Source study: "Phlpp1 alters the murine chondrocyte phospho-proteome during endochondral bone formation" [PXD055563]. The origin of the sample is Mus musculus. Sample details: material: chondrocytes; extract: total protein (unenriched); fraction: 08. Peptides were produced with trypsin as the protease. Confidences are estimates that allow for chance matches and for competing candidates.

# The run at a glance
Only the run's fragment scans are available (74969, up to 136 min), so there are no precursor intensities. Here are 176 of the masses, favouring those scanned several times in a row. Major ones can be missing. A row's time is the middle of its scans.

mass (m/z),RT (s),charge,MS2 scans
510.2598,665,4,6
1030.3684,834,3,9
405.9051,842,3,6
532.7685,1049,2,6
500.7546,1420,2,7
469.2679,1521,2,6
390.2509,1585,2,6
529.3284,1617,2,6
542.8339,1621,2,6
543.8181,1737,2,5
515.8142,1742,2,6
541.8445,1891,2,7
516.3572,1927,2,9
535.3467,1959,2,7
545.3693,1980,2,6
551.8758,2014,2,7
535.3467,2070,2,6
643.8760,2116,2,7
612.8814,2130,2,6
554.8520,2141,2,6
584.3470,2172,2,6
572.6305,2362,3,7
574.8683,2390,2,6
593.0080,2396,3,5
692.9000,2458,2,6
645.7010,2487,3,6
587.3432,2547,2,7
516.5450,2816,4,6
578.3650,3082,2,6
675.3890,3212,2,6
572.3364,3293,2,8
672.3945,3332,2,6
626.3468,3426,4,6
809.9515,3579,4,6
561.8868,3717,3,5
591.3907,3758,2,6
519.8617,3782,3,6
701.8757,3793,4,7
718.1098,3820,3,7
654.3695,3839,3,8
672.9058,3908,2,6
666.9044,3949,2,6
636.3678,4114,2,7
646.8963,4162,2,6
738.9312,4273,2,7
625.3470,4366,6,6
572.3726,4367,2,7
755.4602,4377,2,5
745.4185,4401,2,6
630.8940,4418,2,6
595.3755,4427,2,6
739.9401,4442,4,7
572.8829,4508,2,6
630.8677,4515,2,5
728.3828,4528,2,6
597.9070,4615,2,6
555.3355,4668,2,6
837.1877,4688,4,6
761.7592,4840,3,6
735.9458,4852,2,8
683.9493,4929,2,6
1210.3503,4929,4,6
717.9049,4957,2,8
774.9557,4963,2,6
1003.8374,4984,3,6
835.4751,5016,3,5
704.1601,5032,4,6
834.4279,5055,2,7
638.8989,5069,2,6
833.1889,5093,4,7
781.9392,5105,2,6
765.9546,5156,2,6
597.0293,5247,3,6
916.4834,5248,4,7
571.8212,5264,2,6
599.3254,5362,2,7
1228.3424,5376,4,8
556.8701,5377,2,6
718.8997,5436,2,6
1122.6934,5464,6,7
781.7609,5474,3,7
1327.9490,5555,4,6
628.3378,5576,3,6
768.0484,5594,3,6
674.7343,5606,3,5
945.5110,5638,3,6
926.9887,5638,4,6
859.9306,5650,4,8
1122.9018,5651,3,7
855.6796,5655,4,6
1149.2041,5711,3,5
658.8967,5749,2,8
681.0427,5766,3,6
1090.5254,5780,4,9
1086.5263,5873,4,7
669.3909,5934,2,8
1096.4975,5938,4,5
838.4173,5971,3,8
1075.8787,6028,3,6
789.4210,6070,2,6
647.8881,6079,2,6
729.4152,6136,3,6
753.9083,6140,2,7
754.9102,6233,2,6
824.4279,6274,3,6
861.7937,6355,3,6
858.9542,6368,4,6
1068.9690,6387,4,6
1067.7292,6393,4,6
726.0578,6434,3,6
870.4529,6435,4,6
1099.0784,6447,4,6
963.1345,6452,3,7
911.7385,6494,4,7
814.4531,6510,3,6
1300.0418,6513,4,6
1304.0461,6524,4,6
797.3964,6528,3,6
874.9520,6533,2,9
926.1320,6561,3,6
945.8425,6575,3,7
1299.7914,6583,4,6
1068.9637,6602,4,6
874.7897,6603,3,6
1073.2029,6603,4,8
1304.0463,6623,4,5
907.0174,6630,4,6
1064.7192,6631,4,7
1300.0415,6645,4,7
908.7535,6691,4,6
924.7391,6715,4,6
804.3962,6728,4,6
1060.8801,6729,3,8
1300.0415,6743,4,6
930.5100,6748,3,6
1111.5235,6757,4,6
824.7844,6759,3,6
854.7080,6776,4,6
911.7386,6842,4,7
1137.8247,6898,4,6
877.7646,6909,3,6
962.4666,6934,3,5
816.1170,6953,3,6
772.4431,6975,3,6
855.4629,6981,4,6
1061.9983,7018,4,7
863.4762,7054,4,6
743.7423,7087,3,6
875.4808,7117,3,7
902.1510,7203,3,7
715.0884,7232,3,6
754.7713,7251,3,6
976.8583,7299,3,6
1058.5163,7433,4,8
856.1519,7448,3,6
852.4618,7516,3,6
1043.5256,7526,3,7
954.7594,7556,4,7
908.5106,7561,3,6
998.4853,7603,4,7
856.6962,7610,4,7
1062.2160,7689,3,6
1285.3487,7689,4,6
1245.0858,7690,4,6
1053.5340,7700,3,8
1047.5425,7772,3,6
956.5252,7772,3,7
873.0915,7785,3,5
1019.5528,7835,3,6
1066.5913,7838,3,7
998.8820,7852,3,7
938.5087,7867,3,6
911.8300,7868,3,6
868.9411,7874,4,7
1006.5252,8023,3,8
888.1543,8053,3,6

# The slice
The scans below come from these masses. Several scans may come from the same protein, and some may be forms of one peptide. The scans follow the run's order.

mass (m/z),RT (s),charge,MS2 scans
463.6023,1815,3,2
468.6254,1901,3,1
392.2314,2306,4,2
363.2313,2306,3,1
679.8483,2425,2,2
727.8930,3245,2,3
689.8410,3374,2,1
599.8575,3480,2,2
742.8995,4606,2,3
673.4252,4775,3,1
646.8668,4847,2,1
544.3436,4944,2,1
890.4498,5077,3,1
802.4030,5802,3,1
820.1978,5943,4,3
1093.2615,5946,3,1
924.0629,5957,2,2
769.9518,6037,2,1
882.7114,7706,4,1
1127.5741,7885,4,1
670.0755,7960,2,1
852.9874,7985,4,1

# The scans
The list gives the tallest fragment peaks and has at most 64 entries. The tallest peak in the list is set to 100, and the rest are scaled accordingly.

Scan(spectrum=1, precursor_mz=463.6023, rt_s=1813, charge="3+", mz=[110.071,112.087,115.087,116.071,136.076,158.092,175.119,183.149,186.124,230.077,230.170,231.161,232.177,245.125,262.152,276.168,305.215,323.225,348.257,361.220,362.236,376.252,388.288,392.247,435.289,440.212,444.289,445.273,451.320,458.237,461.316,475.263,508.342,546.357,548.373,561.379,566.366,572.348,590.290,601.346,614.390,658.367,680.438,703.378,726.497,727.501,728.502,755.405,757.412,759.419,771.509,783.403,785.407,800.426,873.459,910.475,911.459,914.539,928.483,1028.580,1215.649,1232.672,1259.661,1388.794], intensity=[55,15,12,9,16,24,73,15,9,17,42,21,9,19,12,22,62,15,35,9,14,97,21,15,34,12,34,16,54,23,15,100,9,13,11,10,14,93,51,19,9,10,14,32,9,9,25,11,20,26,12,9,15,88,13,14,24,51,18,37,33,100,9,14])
Ion assignments:
* 112.087 = imm. R-NH3
* 158.092 = y(1)-NH3
* 175.119 = y(1)
* 230.077 = DN internal
* 231.161 = b(1)++
* 245.125 = y(2)-NH3
* 262.152 = y(2)
* 305.215 = tag ion
* 361.220 = y(3)
* 440.212 = PIDN internal
* 458.237 = y(4)-NH3
* 461.316 = b(1)
* 475.263 = y(4)
* 561.379 = a(2)
* 572.348 = b(2)-NH3
* 590.290 = y(5)
* 703.378 = y(6)
* 783.403 = y(7)-NH3
* 800.426 = y(7)
* 910.475 = y(8)-H2O
* 911.459 = y(8)-NH3
* 914.539 = b(5)
* 928.483 = y(8)
* 1028.580 = b(6)
* 1388.794 = parent
Proposed peptide: (tmtpro)-RQPIDNVSR
Match confidence: confident, 99%
Protein: Integrator complex subunit 1 (Ints1, Q6P4S8)

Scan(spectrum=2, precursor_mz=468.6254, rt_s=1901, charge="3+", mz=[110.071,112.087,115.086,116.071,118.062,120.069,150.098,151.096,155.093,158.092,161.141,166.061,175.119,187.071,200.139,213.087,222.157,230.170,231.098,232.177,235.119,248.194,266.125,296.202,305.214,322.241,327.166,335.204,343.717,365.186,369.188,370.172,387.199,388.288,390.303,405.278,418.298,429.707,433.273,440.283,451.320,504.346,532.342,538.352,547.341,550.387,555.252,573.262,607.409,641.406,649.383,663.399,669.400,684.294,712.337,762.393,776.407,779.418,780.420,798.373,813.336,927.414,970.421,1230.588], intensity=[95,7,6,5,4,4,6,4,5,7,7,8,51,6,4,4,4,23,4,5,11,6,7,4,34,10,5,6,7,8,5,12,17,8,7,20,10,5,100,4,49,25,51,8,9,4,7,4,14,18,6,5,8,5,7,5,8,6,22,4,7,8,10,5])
Ion assignments:
* 110.071 = imm. H
* 266.125 = HQ internal
* 305.214 = tag ion
* 335.204 = b(3)++
* 405.278 = a(1)
* 433.273 = b(1)
* 451.320 = y(1)
* 504.346 = a(2)
* 532.342 = b(2)
* 550.387 = y(2)
* 607.409 = y(3)
* 641.406 = a(3)
* 669.400 = b(3)
Proposed peptide: (tmtpro)-QVHQGVK(tmtpro)
Match confidence: confident, 99%
Protein: Carboxypeptidase D (Cpd, O89001)

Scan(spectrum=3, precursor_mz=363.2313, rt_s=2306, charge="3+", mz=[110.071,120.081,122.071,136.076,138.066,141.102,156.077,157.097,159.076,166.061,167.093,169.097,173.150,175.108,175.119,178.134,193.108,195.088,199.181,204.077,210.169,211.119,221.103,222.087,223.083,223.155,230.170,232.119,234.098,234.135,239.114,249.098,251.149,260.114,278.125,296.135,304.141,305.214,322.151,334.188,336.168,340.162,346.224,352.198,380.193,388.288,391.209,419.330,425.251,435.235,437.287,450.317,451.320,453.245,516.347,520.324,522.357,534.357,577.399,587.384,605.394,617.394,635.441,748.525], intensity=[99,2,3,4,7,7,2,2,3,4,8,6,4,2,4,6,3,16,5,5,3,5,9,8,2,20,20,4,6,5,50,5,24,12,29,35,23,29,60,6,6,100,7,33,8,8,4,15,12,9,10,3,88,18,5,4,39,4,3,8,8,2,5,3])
Ion assignments:
* 110.071 = imm. H
* 175.108 = a(2)
* 211.119 = TH-CO internal
* 221.103 = TH-H2O internal
* 223.155 = HL-CO internal
* 239.114 = TH internal
* 251.149 = HL internal
* 305.214 = tag ion
* 322.151 = b(3)-H2O
* 334.188 = THL-H2O internal
* 340.162 = b(3)
* 352.198 = THL internal
* 425.251 = a(4)
* 435.235 = b(4)-H2O
* 451.320 = y(1)
* 453.245 = b(4)
* 522.357 = y(2)
* 635.441 = y(3)
* 748.525 = y(4)
Proposed peptide: TTHLIAK(tmtpro)
Match confidence: likely, 70%
Close rivals: THTLIAK(tmtpro), unlikely, 20%
Protein: 26S proteasome non-ATPase regulatory subunit 12 (Psmd12, Q9D8W5) (or a close relative), if the peptide is right

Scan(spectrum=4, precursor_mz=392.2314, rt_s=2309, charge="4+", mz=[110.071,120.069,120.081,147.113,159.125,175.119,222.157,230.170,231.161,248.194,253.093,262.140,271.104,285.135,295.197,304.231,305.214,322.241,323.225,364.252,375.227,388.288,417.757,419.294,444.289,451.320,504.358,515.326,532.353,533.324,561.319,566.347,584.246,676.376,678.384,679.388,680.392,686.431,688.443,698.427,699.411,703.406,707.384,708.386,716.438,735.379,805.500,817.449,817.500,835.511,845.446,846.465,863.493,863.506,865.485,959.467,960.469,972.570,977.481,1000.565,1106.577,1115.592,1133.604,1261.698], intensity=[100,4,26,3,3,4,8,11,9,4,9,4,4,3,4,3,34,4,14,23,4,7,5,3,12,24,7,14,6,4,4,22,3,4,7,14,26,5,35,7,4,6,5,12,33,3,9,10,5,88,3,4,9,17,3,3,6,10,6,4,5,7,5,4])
Ion assignments:
* 110.071 = imm. H
* 120.081 = imm. F
* 231.161 = b(1)++
* 305.214 = tag ion
* 451.320 = y(1)
* 504.358 = a(2)
* 515.326 = b(2)-NH3
* 532.353 = b(2)
* 566.347 = y(2)
* 584.246 = PSFHD internal
* 688.443 = a(4)
* 698.427 = b(4)-H2O
* 699.411 = b(4)-NH3
* 703.406 = y(3)
* 716.438 = b(4)
* 835.511 = a(5)
* 863.506 = b(5)
* 972.570 = a(6)
* 1000.565 = b(6)
* 1115.592 = b(7)
Proposed peptide: (tmtpro)-RAPSFHDK(tmtpro)
Match confidence: confident, 99%
Protein: Cytochrome c oxidase subunit 7B, mitochondrial (Cox7b, P56393)

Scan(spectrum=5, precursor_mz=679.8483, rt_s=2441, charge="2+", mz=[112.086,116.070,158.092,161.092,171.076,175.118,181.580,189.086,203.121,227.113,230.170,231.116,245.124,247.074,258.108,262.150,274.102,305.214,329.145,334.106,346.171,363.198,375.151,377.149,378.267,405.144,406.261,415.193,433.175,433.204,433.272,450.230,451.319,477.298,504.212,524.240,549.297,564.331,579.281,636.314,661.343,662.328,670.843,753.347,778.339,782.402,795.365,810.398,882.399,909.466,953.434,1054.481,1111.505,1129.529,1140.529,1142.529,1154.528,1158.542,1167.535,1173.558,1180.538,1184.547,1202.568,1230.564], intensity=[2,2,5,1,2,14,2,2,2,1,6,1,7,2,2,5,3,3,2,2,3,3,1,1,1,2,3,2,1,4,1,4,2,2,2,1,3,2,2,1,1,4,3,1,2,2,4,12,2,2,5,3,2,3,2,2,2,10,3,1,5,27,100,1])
Ion assignments:
* 112.086 = imm. R-NH3
* 158.092 = y(1)-NH3
* 175.118 = y(1)
* 245.124 = y(2)-NH3
* 262.150 = y(2)
* 274.102 = ASD internal
* 305.214 = tag ion
* 334.106 = SDM internal
* 346.171 = y(3)-NH3
* 363.198 = y(3)
* 378.267 = a(1)
* 405.144 = ASDM internal
* 406.261 = b(1)
* 433.175 = SDMV internal
* 433.204 = y(4)-NH3
* 450.230 = y(4)
* 477.298 = b(2)
* 549.297 = y(5)
* 564.331 = b(3)
* 661.343 = b(4)-H2O
* 662.328 = y(6)-H2O
* 670.843 = parent-H2O++
* 778.339 = y(7)-NH3
* 782.402 = a(5)
* 795.365 = y(7)
* 810.398 = b(5)
* 882.399 = y(8)
* 909.466 = b(6)
* 953.434 = y(9)
Proposed peptide: (tmtpro)-TASDMVSTSR
Match confidence: confident, 99%
Protein: 26S proteasome non-ATPase regulatory subunit 12 (Psmd12, Q9D8W5)

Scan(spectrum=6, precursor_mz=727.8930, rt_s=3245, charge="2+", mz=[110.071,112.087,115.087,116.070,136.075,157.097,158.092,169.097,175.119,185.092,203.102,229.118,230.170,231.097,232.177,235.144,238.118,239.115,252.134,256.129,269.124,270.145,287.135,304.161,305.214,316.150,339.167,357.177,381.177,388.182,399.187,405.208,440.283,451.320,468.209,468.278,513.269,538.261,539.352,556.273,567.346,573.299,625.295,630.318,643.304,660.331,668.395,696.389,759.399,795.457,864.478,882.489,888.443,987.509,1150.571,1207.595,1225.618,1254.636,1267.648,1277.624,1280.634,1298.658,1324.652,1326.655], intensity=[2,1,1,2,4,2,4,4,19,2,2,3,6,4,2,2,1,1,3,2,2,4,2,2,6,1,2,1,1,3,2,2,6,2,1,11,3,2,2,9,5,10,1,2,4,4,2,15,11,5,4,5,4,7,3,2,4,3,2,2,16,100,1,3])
Ion assignments:
* 112.087 = imm. R-NH3
* 136.075 = imm. Y
* 157.097 = SP-CO internal
* 158.092 = y(1)-NH3
* 169.097 = PA internal
* 175.119 = y(1)
* 185.092 = SP internal
* 203.102 = TE-CO internal
* 229.118 = VE internal
* 231.097 = TE internal
* 238.118 = SPA-H2O internal
* 252.134 = PAT-H2O internal
* 256.129 = SPA internal
* 270.145 = PAT internal
* 287.135 = y(2)-NH3
* 304.161 = y(2)
* 305.214 = tag ion
* 316.150 = EVS internal
* 357.177 = SPAT internal
* 388.182 = y(3)-NH3
* 399.187 = PATE internal
* 405.208 = y(3)
* 440.283 = a(1)
* 468.278 = b(1)
* 539.352 = a(2)
* 556.273 = y(5)-NH3
* 567.346 = b(2)
* 573.299 = y(5)
* 643.304 = y(6)-NH3
* 660.331 = y(6)
* 668.395 = a(3)
* 696.389 = b(3)
* 759.399 = y(7)
* 795.457 = b(4)
* 864.478 = b(5)-H2O
* 882.489 = b(5)
* 888.443 = y(8)
* 987.509 = y(9)
Proposed peptide: (tmtpro)-YVEVSPATER
Match confidence: confident, 99%
Protein: RNA-binding protein 12 (Rbm12, Q8R4X3)

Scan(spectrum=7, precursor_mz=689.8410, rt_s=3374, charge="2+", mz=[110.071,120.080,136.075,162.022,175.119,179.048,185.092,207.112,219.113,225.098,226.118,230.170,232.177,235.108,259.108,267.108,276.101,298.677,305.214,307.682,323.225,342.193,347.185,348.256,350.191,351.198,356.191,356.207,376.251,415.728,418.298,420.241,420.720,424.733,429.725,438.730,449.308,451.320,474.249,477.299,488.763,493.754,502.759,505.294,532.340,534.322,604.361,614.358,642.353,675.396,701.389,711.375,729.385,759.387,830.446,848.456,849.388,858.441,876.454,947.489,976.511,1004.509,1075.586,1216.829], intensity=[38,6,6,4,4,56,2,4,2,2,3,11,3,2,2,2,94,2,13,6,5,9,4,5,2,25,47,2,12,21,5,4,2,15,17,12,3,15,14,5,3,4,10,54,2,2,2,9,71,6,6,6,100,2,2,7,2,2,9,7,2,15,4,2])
Ion assignments:
* 110.071 = imm. H
* 120.080 = imm. F
* 179.048 = y(1)
* 207.112 = SF-CO internal
* 219.113 = FA internal
* 225.098 = HS internal
* 235.108 = SF internal
* 267.108 = EH internal
* 276.101 = y(2)
* 305.214 = tag ion
* 348.256 = a(1)
* 376.251 = b(1)
* 429.725 = b(5)-H2O++
* 438.730 = b(5)++
* 474.249 = b(6)++
* 477.299 = a(2)
* 493.754 = b(7)-H2O++
* 502.759 = b(7)++
* 505.294 = b(2)
* 614.358 = a(3)
* 642.353 = b(3)
* 701.389 = a(4)
* 711.375 = b(4)-H2O
* 729.385 = b(4)
* 848.456 = a(5)
* 858.441 = b(5)-H2O
* 876.454 = b(5)
* 947.489 = b(6)
* 976.511 = a(7)
* 1004.509 = b(7)
Proposed peptide: (tmtpro)-AEHSFAGVPC(cam)
Match confidence: confident, 99%
Protein: Galactokinase (Galk1, Q9R0N0)

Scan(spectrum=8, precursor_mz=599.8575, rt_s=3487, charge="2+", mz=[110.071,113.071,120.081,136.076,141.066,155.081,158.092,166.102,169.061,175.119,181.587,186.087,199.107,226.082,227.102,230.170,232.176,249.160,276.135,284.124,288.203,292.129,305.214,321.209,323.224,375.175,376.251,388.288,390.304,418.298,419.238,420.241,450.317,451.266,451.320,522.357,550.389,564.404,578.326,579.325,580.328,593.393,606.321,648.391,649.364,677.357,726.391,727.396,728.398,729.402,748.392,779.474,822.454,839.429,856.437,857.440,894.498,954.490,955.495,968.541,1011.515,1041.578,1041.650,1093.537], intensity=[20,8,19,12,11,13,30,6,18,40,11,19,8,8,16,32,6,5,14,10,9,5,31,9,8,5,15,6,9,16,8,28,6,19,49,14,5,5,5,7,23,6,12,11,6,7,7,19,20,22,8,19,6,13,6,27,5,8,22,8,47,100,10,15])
Ion assignments: no assignments
Proposed peptide: none found

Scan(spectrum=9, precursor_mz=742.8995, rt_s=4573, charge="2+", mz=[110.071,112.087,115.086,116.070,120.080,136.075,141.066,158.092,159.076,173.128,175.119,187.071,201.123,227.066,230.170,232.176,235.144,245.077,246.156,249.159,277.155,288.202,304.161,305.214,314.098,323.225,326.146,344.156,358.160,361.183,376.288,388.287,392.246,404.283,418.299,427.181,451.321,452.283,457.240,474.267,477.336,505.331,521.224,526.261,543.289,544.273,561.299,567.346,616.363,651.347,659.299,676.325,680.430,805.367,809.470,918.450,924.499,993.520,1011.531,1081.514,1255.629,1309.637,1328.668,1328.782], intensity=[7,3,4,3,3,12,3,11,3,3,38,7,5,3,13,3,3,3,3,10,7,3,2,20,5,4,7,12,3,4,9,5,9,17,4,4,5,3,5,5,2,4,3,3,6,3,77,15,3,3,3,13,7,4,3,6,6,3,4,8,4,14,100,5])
Ion assignments:
* 112.087 = imm. R-NH3
* 136.075 = imm. Y
* 158.092 = y(1)-NH3
* 159.076 = GE-CO internal
* 173.128 = SL-CO internal
* 175.119 = y(1)
* 187.071 = GE internal
* 201.123 = SL internal
* 227.066 = ED-H2O internal
* 245.077 = ED internal
* 249.159 = YI-CO internal
* 277.155 = YI internal
* 304.161 = y(2)
* 305.214 = tag ion
* 344.156 = y(3)-NH3
* 358.160 = IED internal
* 361.183 = y(3)
* 376.288 = a(1)
* 404.283 = b(1)
* 457.240 = y(4)-NH3
* 474.267 = y(4)
* 521.224 = YIED internal
* 543.289 = y(5)-H2O
* 544.273 = y(5)-NH3
* 561.299 = y(5)
* 567.346 = b(2)
* 659.299 = y(6)-NH3
* 676.325 = y(6)
* 680.430 = b(3)
* 805.367 = y(7)
* 809.470 = b(4)
* 918.450 = y(8)
* 924.499 = b(5)
* 993.520 = b(6)-H2O
* 1011.531 = b(6)
* 1081.514 = y(9)
Proposed peptide: (tmtpro)-VYIEDSLGER
Match confidence: confident, 99%
Protein: Integrator complex subunit 1 (Ints1, Q6P4S8)

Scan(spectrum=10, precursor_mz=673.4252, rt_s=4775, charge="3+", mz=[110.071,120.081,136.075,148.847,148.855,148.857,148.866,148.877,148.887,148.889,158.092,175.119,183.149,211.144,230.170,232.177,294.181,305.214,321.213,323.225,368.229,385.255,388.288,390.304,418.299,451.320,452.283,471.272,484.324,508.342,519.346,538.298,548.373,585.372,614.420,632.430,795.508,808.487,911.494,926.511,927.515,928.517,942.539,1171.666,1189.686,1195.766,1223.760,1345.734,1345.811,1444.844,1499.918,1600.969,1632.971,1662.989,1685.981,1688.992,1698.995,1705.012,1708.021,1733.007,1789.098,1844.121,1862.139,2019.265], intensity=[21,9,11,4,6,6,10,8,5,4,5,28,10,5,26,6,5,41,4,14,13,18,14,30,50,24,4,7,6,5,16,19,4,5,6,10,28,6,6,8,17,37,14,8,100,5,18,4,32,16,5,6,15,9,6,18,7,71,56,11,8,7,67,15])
Ion assignments:
* 158.092 = y(1)-NH3
* 175.119 = y(1)
* 305.214 = tag ion
* 368.229 = y(3)-NH3
* 385.255 = y(3)
* 390.304 = a(1)
* 418.299 = b(1)
* 484.324 = y(4)
* 519.346 = b(2)
* 585.372 = y(5)
* 795.508 = y(7)
* 1195.766 = a(6)
* 1223.760 = b(6)
* 1499.918 = y(11)
* 1600.969 = y(12)
Proposed peptide: (tmtpro)-LTTGNK(tmtpro)PITVPLR
Match confidence: confident, 99%
Protein: Protein-glucosylgalactosylhydroxylysine glucosidase (Pgghg, Q8BP56)

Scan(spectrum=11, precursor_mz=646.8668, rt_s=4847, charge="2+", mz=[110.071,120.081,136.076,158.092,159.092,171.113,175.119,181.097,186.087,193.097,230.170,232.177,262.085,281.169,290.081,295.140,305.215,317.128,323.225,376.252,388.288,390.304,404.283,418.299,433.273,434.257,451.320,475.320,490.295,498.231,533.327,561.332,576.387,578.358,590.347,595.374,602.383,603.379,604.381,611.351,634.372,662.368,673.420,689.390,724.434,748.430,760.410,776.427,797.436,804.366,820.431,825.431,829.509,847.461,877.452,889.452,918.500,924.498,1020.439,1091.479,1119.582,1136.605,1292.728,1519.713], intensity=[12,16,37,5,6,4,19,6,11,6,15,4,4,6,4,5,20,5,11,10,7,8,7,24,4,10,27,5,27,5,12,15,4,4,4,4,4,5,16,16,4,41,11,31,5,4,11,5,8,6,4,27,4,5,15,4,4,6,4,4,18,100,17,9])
Ion assignments:
* 158.092 = y(1)-NH3
* 159.092 = imm. W
* 175.119 = y(1)
* 305.215 = tag ion
* 404.283 = b(1)
* 533.327 = b(2)
* 590.347 = b(3)
* 748.430 = a(4)
* 760.410 = y(7)
* 776.427 = b(4)
* 847.461 = b(5)
* 889.452 = y(8)
* 918.500 = b(6)
* 1292.728 = parent
Proposed peptide: (tmtpro)-VEGWAALSR
Match confidence: probable, 90%
Protein: Ribosomal oxygenase 1 (Riox1, Q9JJF3)
Further peaks fit a co-eluting peptide: (tmtpro)-EVEYVC(cam)ELC(cam)K(tmtpro), charge 3, m/z 646.34; its peaks: y(1) 451.320, y(2) 611.351, b(3) 662.368, y(3) 724.434, b(4) 825.431, b(5) 924.498

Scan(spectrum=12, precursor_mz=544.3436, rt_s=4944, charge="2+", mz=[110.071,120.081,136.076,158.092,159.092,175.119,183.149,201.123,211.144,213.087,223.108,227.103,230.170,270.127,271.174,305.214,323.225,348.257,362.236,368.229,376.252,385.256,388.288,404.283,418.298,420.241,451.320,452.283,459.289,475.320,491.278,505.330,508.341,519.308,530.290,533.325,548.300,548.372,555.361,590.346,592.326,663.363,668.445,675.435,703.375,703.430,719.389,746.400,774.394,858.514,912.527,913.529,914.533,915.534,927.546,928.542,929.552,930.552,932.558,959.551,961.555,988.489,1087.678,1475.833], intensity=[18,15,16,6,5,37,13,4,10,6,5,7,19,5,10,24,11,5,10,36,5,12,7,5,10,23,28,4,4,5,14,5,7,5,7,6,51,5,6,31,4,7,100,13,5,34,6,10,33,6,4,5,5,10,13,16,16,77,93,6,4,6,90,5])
Ion assignments:
* 158.092 = y(1)-NH3
* 175.119 = y(1)
* 271.174 = y(2)-NH3
* 305.214 = tag ion
* 368.229 = y(3)-NH3
* 385.256 = y(3)
* 420.241 = b(1)
* 505.330 = a(2)
* 533.325 = b(2)
* 555.361 = y(5)
* 590.346 = b(3)
* 668.445 = y(6)
* 675.435 = a(4)
* 703.430 = b(4)
* 1087.678 = parent
Proposed peptide: (tmtpro)-DLGLPIR
Match confidence: probable, 90%
Protein: Protein-glucosylgalactosylhydroxylysine glucosidase (Pgghg, Q8BP56)

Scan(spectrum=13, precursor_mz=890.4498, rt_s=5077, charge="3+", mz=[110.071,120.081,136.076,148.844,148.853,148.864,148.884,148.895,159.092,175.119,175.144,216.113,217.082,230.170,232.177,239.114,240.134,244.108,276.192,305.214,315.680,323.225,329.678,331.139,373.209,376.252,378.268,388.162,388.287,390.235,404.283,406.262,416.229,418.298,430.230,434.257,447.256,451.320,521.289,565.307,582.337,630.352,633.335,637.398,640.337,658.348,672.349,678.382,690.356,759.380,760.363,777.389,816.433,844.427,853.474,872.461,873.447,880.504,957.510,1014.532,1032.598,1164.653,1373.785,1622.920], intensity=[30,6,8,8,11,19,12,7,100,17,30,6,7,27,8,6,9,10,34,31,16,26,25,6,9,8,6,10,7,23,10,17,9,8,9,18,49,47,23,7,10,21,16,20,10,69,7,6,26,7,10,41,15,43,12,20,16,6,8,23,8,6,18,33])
Ion assignments:
* 110.071 = imm. H
* 159.092 = imm. W
* 217.082 = TD internal
* 305.214 = tag ion
* 329.678 = b(3)++
* 406.262 = a(1)
* 434.257 = b(1)
* 451.320 = y(1)
* 521.289 = b(2)
* 630.352 = a(3)
* 637.398 = y(2)
* 640.337 = b(3)-H2O
* 658.348 = b(3)
* 672.349 = b(9)++
* 816.433 = a(4)
* 844.427 = b(4)
* 853.474 = y(4)
* 957.510 = b(5)
* 1014.532 = b(6)
Proposed peptide: (tmtpro)-ESHWIGLTDSEQESEWK(tmtpro)
Match confidence: confident, 99%
Protein: Collectin-12 (Colec12, Q8K4Q8)

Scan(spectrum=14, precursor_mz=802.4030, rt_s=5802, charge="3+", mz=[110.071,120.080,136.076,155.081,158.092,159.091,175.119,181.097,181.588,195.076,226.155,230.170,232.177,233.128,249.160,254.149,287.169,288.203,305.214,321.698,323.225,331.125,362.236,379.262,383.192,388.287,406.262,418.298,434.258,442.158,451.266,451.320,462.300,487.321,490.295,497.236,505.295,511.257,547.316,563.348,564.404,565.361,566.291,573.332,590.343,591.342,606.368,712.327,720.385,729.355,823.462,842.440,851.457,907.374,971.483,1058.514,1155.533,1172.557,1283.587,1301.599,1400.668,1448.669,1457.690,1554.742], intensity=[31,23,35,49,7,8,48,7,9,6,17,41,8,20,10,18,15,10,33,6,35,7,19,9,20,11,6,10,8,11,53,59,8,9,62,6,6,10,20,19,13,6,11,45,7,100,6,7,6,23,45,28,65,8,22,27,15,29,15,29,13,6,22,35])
Ion assignments:
* 136.076 = imm. Y
* 155.081 = PG internal
* 158.092 = y(1)-NH3
* 175.119 = y(1)
* 254.149 = PGV internal
* 288.203 = y(2)
* 305.214 = tag ion
* 331.125 = ENS internal
* 362.236 = b(1)
* 383.192 = PGVE internal
* 442.158 = YDY internal
* 451.266 = y(3)
* 462.300 = a(2)
* 490.295 = b(2)
* 497.236 = PGVEN internal
* 563.348 = a(3)
* 566.291 = y(4)
* 573.332 = b(3)-H2O
* 591.342 = b(3)
* 712.327 = y(5)-NH3
* 729.355 = y(5)
* 823.462 = a(5)
* 842.440 = y(6)
* 851.457 = b(5)
* 971.483 = y(7)
* 1058.514 = y(8)
* 1155.533 = y(9)-NH3
* 1172.557 = y(9)
* 1283.587 = y(10)-H2O
* 1301.599 = y(10)
* 1400.668 = y(11)
* 1457.690 = y(12)
* 1554.742 = y(13)
Proposed peptide: (tmtpro)-GQTPYPGVENSEIYDYLR
Match confidence: confident, 99%
Protein: Tyrosine-protein kinase receptor UFO (Axl, Q00993)

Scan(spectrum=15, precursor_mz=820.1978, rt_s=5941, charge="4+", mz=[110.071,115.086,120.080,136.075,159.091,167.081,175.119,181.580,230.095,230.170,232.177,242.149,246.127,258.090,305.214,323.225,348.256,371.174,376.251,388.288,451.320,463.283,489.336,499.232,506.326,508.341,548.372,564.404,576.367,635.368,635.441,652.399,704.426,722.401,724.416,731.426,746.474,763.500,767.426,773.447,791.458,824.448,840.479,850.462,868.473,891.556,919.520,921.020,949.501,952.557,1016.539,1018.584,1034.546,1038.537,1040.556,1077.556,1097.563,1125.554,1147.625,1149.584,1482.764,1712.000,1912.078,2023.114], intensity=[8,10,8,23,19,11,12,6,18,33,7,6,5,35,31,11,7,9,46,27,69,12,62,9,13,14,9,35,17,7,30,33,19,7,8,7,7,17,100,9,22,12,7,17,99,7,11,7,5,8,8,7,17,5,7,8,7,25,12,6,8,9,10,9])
Ion assignments:
* 136.075 = imm. Y
* 159.091 = imm. W
* 230.095 = PC(cam)-CO internal
* 242.149 = IQ internal
* 258.090 = PC(cam) internal
* 305.214 = tag ion
* 348.256 = a(1)
* 371.174 = PC(cam)I internal
* 376.251 = b(1)
* 451.320 = y(1)
* 489.336 = b(2)
* 499.232 = PC(cam)IQ internal
* 564.404 = y(2)
* 635.368 = SDK(tmtpro) internal
* 635.441 = y(3)
* 652.399 = b(3)
* 746.474 = y(4)-NH3
* 763.500 = y(4)
* 767.426 = b(4)
* 840.479 = a(5)
* 850.462 = b(5)-H2O
* 868.473 = b(5)
* 891.556 = y(5)
* 921.020 = y(10)++
* 1097.563 = a(7)
* 1125.554 = b(7)
* 1712.000 = y(9)
* 1912.078 = y(11)
* 2023.114 = y(12)-NH3
Proposed peptide: (tmtpro)-AIYDTPC(cam)IQAESDK(tmtpro)WQQALK(tmtpro)
Match confidence: confident, 99%
Protein: 26S proteasome non-ATPase regulatory subunit 12 (Psmd12, Q9D8W5)

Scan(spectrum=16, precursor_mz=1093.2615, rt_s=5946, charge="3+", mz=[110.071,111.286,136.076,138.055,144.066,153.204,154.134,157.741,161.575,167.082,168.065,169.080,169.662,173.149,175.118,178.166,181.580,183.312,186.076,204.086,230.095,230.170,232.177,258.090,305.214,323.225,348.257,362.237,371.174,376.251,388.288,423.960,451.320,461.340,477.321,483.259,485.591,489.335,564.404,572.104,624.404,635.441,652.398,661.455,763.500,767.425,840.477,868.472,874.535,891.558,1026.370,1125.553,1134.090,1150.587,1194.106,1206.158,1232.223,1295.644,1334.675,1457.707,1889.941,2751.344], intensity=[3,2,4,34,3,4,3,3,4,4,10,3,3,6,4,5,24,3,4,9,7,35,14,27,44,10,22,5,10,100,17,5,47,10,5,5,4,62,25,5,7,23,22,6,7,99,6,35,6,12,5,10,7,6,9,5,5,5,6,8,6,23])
The same neutral mass as scan 15, at another charge and at about the same time. Recurring here: scan 15's b(4), b(5), b(7), y(1), y(2), y(3), y(4) and y(5).
Ion assignments:
* 136.076 = imm. Y
* 230.095 = PC(cam)-CO internal
* 258.090 = PC(cam) internal
* 305.214 = tag ion
* 348.257 = a(1)
* 371.174 = PC(cam)I internal
* 376.251 = b(1)
* 451.320 = y(1)
* 461.340 = a(2)
* 489.335 = b(2)
* 564.404 = y(2)
* 624.404 = a(3)
* 635.441 = y(3)
* 652.398 = b(3)
* 763.500 = y(4)
* 767.425 = b(4)
* 840.477 = a(5)
* 868.472 = b(5)
* 874.535 = y(5)-NH3
* 891.558 = y(5)
* 1125.553 = b(7)
* 1194.106 = b(15)++
Proposed peptide: (tmtpro)-AIYDTPC(cam)IQAESDK(tmtpro)WQQALK(tmtpro)
Match confidence: confident, 99%
Protein: 26S proteasome non-ATPase regulatory subunit 12 (Psmd12, Q9D8W5)

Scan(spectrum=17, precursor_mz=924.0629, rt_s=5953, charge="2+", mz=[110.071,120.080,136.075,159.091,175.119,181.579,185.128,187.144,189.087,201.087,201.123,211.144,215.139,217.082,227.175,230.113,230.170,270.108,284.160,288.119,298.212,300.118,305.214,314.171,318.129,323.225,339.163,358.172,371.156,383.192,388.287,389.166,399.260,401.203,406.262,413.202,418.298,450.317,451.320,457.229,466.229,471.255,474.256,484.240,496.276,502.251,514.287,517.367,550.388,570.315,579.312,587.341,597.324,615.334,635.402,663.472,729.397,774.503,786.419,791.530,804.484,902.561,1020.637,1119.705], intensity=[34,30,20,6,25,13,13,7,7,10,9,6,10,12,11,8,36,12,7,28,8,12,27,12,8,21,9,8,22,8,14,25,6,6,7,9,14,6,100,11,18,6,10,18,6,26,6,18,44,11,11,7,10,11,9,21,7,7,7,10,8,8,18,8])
Ion assignments:
* 187.144 = a(2)
* 215.139 = b(2)
* 270.108 = SEA-H2O internal
* 284.160 = b(3)-H2O
* 288.119 = SEA internal
* 298.212 = ALL internal
* 300.118 = TSE-H2O internal
* 305.214 = tag ion
* 314.171 = EAL internal
* 318.129 = TSE internal
* 358.172 = TQQ internal
* 389.166 = TSEA internal
* 401.203 = SEAL internal
* 413.202 = b(4)-H2O
* 451.320 = y(1)
* 471.255 = TQQL internal
* 474.256 = a(5)
* 484.240 = b(5)-H2O
* 502.251 = b(5)
* 550.388 = y(2)
* 587.341 = a(6)
* 597.324 = b(6)-H2O
* 615.334 = b(6)
* 663.472 = y(3)
* 774.503 = y(4)-NH3
* 791.530 = y(4)
* 902.561 = y(5)-NH3
* 1020.637 = y(6)
* 1119.705 = y(7)
Proposed peptide: ITSEALLVTQQLVK(tmtpro)
Match confidence: confident, 99%
Protein: Cullin-associated NEDD8-dissociated protein 1 (Cand1, Q6ZQ38)

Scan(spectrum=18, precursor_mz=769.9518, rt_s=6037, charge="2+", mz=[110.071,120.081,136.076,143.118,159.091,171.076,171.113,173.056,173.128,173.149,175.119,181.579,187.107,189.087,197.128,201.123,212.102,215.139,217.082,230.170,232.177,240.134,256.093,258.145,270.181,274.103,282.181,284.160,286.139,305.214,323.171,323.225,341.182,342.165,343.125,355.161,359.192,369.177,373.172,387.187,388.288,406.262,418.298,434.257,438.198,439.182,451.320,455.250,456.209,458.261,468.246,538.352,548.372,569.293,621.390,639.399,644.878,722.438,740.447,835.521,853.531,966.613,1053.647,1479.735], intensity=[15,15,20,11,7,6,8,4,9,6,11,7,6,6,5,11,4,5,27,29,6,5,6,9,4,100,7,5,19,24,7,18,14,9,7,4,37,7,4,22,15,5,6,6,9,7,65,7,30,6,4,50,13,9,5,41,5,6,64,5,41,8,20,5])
Ion assignments:
* 143.118 = GL-CO internal
* 171.113 = GL internal
* 173.056 = DG internal
* 173.128 = SL-CO internal
* 187.107 = VS internal
* 189.087 = a(2)
* 197.128 = LT-H2O internal
* 201.123 = SL internal
* 215.139 = LT internal
* 217.082 = b(2)
* 256.093 = b(3)-H2O
* 270.181 = GLV internal
* 274.103 = b(3)
* 286.139 = DGL internal
* 305.214 = tag ion
* 359.192 = a(4)
* 369.177 = b(4)-H2O
* 387.187 = b(4)
* 451.320 = y(1)
* 468.246 = b(5)-H2O
* 538.352 = y(2)
* 621.390 = y(3)-H2O
* 639.399 = y(3)
* 722.438 = y(4)-H2O
* 740.447 = y(4)
* 835.521 = y(5)-H2O
* 853.531 = y(5)
* 966.613 = y(6)
* 1053.647 = y(7)
Proposed peptide: TDGLVSLLTTSK(tmtpro)
Match confidence: confident, 99%
Protein: Galactokinase (Galk1, Q9R0N0)

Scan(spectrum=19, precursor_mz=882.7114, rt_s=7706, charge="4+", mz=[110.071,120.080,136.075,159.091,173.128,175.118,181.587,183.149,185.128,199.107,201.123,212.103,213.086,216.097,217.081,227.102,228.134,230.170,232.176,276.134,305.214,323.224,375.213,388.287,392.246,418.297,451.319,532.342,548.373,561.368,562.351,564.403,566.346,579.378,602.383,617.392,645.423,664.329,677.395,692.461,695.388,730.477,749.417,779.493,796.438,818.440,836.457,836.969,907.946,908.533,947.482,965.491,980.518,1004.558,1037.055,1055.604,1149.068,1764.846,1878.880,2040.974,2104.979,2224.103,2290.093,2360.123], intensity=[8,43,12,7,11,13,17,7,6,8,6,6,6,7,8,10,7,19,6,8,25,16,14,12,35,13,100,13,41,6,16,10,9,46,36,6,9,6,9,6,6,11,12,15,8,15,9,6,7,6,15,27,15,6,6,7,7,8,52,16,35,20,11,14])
Ion assignments: no assignments
Proposed peptide: unknown

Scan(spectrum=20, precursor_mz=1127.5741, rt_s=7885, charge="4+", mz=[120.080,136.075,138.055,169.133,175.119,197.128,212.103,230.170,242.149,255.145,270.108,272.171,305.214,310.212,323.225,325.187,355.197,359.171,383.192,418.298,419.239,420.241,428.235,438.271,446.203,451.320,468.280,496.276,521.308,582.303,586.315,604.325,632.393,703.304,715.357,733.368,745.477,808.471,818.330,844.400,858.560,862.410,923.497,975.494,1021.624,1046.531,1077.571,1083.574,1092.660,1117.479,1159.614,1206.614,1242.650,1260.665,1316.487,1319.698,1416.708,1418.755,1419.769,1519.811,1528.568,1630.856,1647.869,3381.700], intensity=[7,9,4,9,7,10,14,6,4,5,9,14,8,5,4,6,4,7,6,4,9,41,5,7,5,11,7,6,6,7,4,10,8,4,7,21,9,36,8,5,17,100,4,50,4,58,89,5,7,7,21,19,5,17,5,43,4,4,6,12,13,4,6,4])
Ion assignments:
* 120.080 = imm. F
* 136.075 = imm. Y
* 169.133 = PV-CO internal
* 175.119 = y(1)
* 197.128 = PV internal
* 212.103 = PN internal
* 242.149 = LQ internal
* 255.145 = y(2)-NH3
* 270.108 = PGD internal
* 272.171 = y(2)
* 305.214 = tag ion
* 310.212 = PVL internal
* 359.171 = PNF internal
* 383.192 = GEPV internal
* 419.239 = y(3)
* 420.241 = b(1)
* 438.271 = PVLQ internal
* 446.203 = SPNF internal
* 496.276 = PGDLL internal
* 582.303 = y(4)
* 586.315 = b(3)-H2O
* 604.325 = b(3)
* 703.304 = PNFSQE internal
* 715.357 = b(4)-H2O
* 733.368 = b(4)
* 808.471 = y(6)
* 844.400 = b(5)-H2O
* 862.410 = b(5)
* 923.497 = y(7)
* 975.494 = b(6)
* 1046.531 = b(7)
* 1077.571 = y(9)
* 1159.614 = b(8)
* 1206.614 = y(10)
* 1242.650 = b(9)-H2O
* 1260.665 = b(9)
* 1319.698 = y(11)
* 1416.708 = b(11)-H2O
* 1418.755 = y(12)
* 1419.769 = y(12) isotope
* 1519.811 = y(13)
* 1630.856 = y(14)-NH3
* 1647.869 = y(14)
Proposed peptide: (tmtpro)-DPSEELALTSSPNFSQEDLGEPVLQTVLEPGDLLYFPR
Match confidence: confident, 99%
Protein: Ribosomal oxygenase 1 (Riox1, Q9JJF3)

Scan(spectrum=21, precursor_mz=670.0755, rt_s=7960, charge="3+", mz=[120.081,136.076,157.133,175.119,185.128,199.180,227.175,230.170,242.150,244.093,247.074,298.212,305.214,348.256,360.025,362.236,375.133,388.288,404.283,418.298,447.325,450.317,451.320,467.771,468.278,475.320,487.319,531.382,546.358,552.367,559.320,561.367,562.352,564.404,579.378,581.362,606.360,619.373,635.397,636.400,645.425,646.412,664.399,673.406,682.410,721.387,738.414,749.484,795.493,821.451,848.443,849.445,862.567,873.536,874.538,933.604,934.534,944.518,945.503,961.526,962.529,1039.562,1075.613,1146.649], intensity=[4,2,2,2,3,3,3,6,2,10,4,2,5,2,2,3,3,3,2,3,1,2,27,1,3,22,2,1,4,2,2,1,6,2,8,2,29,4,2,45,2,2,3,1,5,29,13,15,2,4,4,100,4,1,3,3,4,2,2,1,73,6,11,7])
Ion assignments:
* 157.133 = IA-CO internal
* 185.128 = IA internal
* 199.180 = LI-CO internal
* 227.175 = LI internal
* 242.150 = QL internal
* 244.093 = DQ internal
* 247.074 = MD internal
* 298.212 = LIA internal
* 305.214 = tag ion
* 362.236 = b(1)
* 375.133 = MDQ internal
* 447.325 = a(2)
* 451.320 = y(1)
* 475.320 = b(2)
* 561.367 = y(2)-H2O
* 562.352 = y(2)-NH3
* 579.378 = y(2)
* 606.360 = b(3)
* 619.373 = y(3)-NH3
* 636.400 = y(3)
* 664.399 = parent-NH3+++
* 721.387 = b(4)
* 749.484 = y(4)
* 821.451 = a(5)
* 849.445 = b(5)
* 862.567 = y(5)
* 933.604 = y(6)
* 934.534 = a(6)
* 944.518 = b(6)-H2O
* 945.503 = b(6)-NH3
* 962.529 = b(6)
* 1075.613 = b(7)
* 1146.649 = b(8)
Proposed peptide: (tmtpro)-GIMDQLIALLGQK(tmtpro)
Match confidence: confident, 99%
Protein: Galactokinase (Galk1, Q9R0N0)

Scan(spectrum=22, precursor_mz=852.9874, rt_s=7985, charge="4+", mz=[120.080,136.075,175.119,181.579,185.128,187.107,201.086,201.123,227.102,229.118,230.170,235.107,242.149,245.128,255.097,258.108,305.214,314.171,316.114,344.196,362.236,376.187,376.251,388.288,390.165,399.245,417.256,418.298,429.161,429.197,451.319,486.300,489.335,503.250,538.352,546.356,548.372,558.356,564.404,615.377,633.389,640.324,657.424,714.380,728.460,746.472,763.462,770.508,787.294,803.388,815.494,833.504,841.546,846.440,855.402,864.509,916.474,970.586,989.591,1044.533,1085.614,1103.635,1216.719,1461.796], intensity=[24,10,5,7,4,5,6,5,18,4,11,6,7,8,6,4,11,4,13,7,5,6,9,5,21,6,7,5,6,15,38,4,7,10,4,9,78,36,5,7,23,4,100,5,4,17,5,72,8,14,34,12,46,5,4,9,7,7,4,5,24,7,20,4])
Ion assignments:
* 120.080 = imm. F
* 136.075 = imm. Y
* 305.214 = tag ion
* 344.196 = PFV internal
* 376.251 = b(1)
* 390.165 = PEY internal
* 451.319 = y(1)
* 489.335 = b(2)
* 503.250 = LPEY internal
* 546.356 = b(3)
* 548.372 = y(2)
* 615.377 = b(4)-H2O
* 633.389 = b(4)
* 714.380 = PFVLQE internal
* 728.460 = b(5)-H2O
* 746.472 = b(5)
* 763.462 = y(4)
* 815.494 = b(6)-H2O
* 833.504 = b(6)
* 864.509 = y(5)
* 989.591 = b(8)
* 1103.635 = b(9)
* 1216.719 = b(10)
Proposed peptide: (tmtpro)-ALGSISVGNLPEYLPFVLQEITSQPK(tmtpro)
Match confidence: confident, 99%
Protein: Cullin-associated NEDD8-dissociated protein 1 (Cand1, Q6ZQ38)

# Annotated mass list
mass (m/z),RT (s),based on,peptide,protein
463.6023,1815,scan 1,(tmtpro)-RQPIDNVSR,Ints1
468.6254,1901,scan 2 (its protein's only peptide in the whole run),(tmtpro)-QVHQGVK(tmtpro),Cpd (rests on one peptide)
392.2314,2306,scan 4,(tmtpro)-RAPSFHDK(tmtpro),Cox7b
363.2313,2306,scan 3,TTHLIAK(tmtpro) (uncertain),"Psmd12 (or a close relative), if the peptide is right"
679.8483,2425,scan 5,(tmtpro)-TASDMVSTSR,Psmd12
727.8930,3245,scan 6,(tmtpro)-YVEVSPATER,Rbm12
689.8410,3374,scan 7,(tmtpro)-AEHSFAGVPC(cam),Galk1
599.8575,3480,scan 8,unknown,-
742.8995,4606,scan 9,(tmtpro)-VYIEDSLGER,Ints1
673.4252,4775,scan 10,(tmtpro)-LTTGNK(tmtpro)PITVPLR,Pgghg
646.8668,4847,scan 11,(tmtpro)-VEGWAALSR,Riox1
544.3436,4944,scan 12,(tmtpro)-DLGLPIR,Pgghg
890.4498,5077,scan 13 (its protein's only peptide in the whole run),(tmtpro)-ESHWIGLTDSEQESEWK(tmtpro),Colec12 (rests on one peptide)
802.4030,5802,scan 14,(tmtpro)-GQTPYPGVENSEIYDYLR,Axl
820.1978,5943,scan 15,(tmtpro)-AIYDTPC(cam)IQAESDK(tmtpro)WQQALK(tmtpro),Psmd12
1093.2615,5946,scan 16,(tmtpro)-AIYDTPC(cam)IQAESDK(tmtpro)WQQALK(tmtpro),Psmd12
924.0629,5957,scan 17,ITSEALLVTQQLVK(tmtpro),Cand1
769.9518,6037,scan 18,TDGLVSLLTTSK(tmtpro),Galk1
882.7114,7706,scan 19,unknown,-
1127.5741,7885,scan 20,(tmtpro)-DPSEELALTSSPNFSQEDLGEPVLQTVLEPGDLLYFPR,Riox1
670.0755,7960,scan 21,(tmtpro)-GIMDQLIALLGQK(tmtpro),Galk1
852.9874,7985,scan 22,(tmtpro)-ALGSISVGNLPEYLPFVLQEITSQPK(tmtpro),Cand1

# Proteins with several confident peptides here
- Scans 1 and 9: 2 peptides of Integrator complex subunit 1 (Ints1, Q6P4S8). These scans cover residues 229-238 and 342-350 of its 2195 residues.
- Scans 5, 15 and 16: 2 peptides of 26S proteasome non-ATPase regulatory subunit 12 (Psmd12, Q9D8W5). These scans cover residues 56-65 and 249-268 of its 456 residues. Scan 3 may belong here too.
- Scans 7, 18 and 21: 3 peptides of Galactokinase (Galk1, Q9R0N0). These scans cover residues 69-80 and 173-195 of its 392 residues.
- Scans 10 and 12: 2 peptides of Protein-glucosylgalactosylhydroxylysine glucosidase (Pgghg, Q8BP56). These scans cover residues 122-134 and 457-463 of its 690 residues.
- Scans 11 and 20: 2 peptides of Ribosomal oxygenase 1 (Riox1, Q9JJF3). These scans cover residues 114-122 and 326-363 of its 603 residues.
- Scans 17 and 22: 2 peptides of Cullin-associated NEDD8-dissociated protein 1 (Cand1, Q6ZQ38). These scans cover residues 535-548 and 879-904 of its 1230 residues.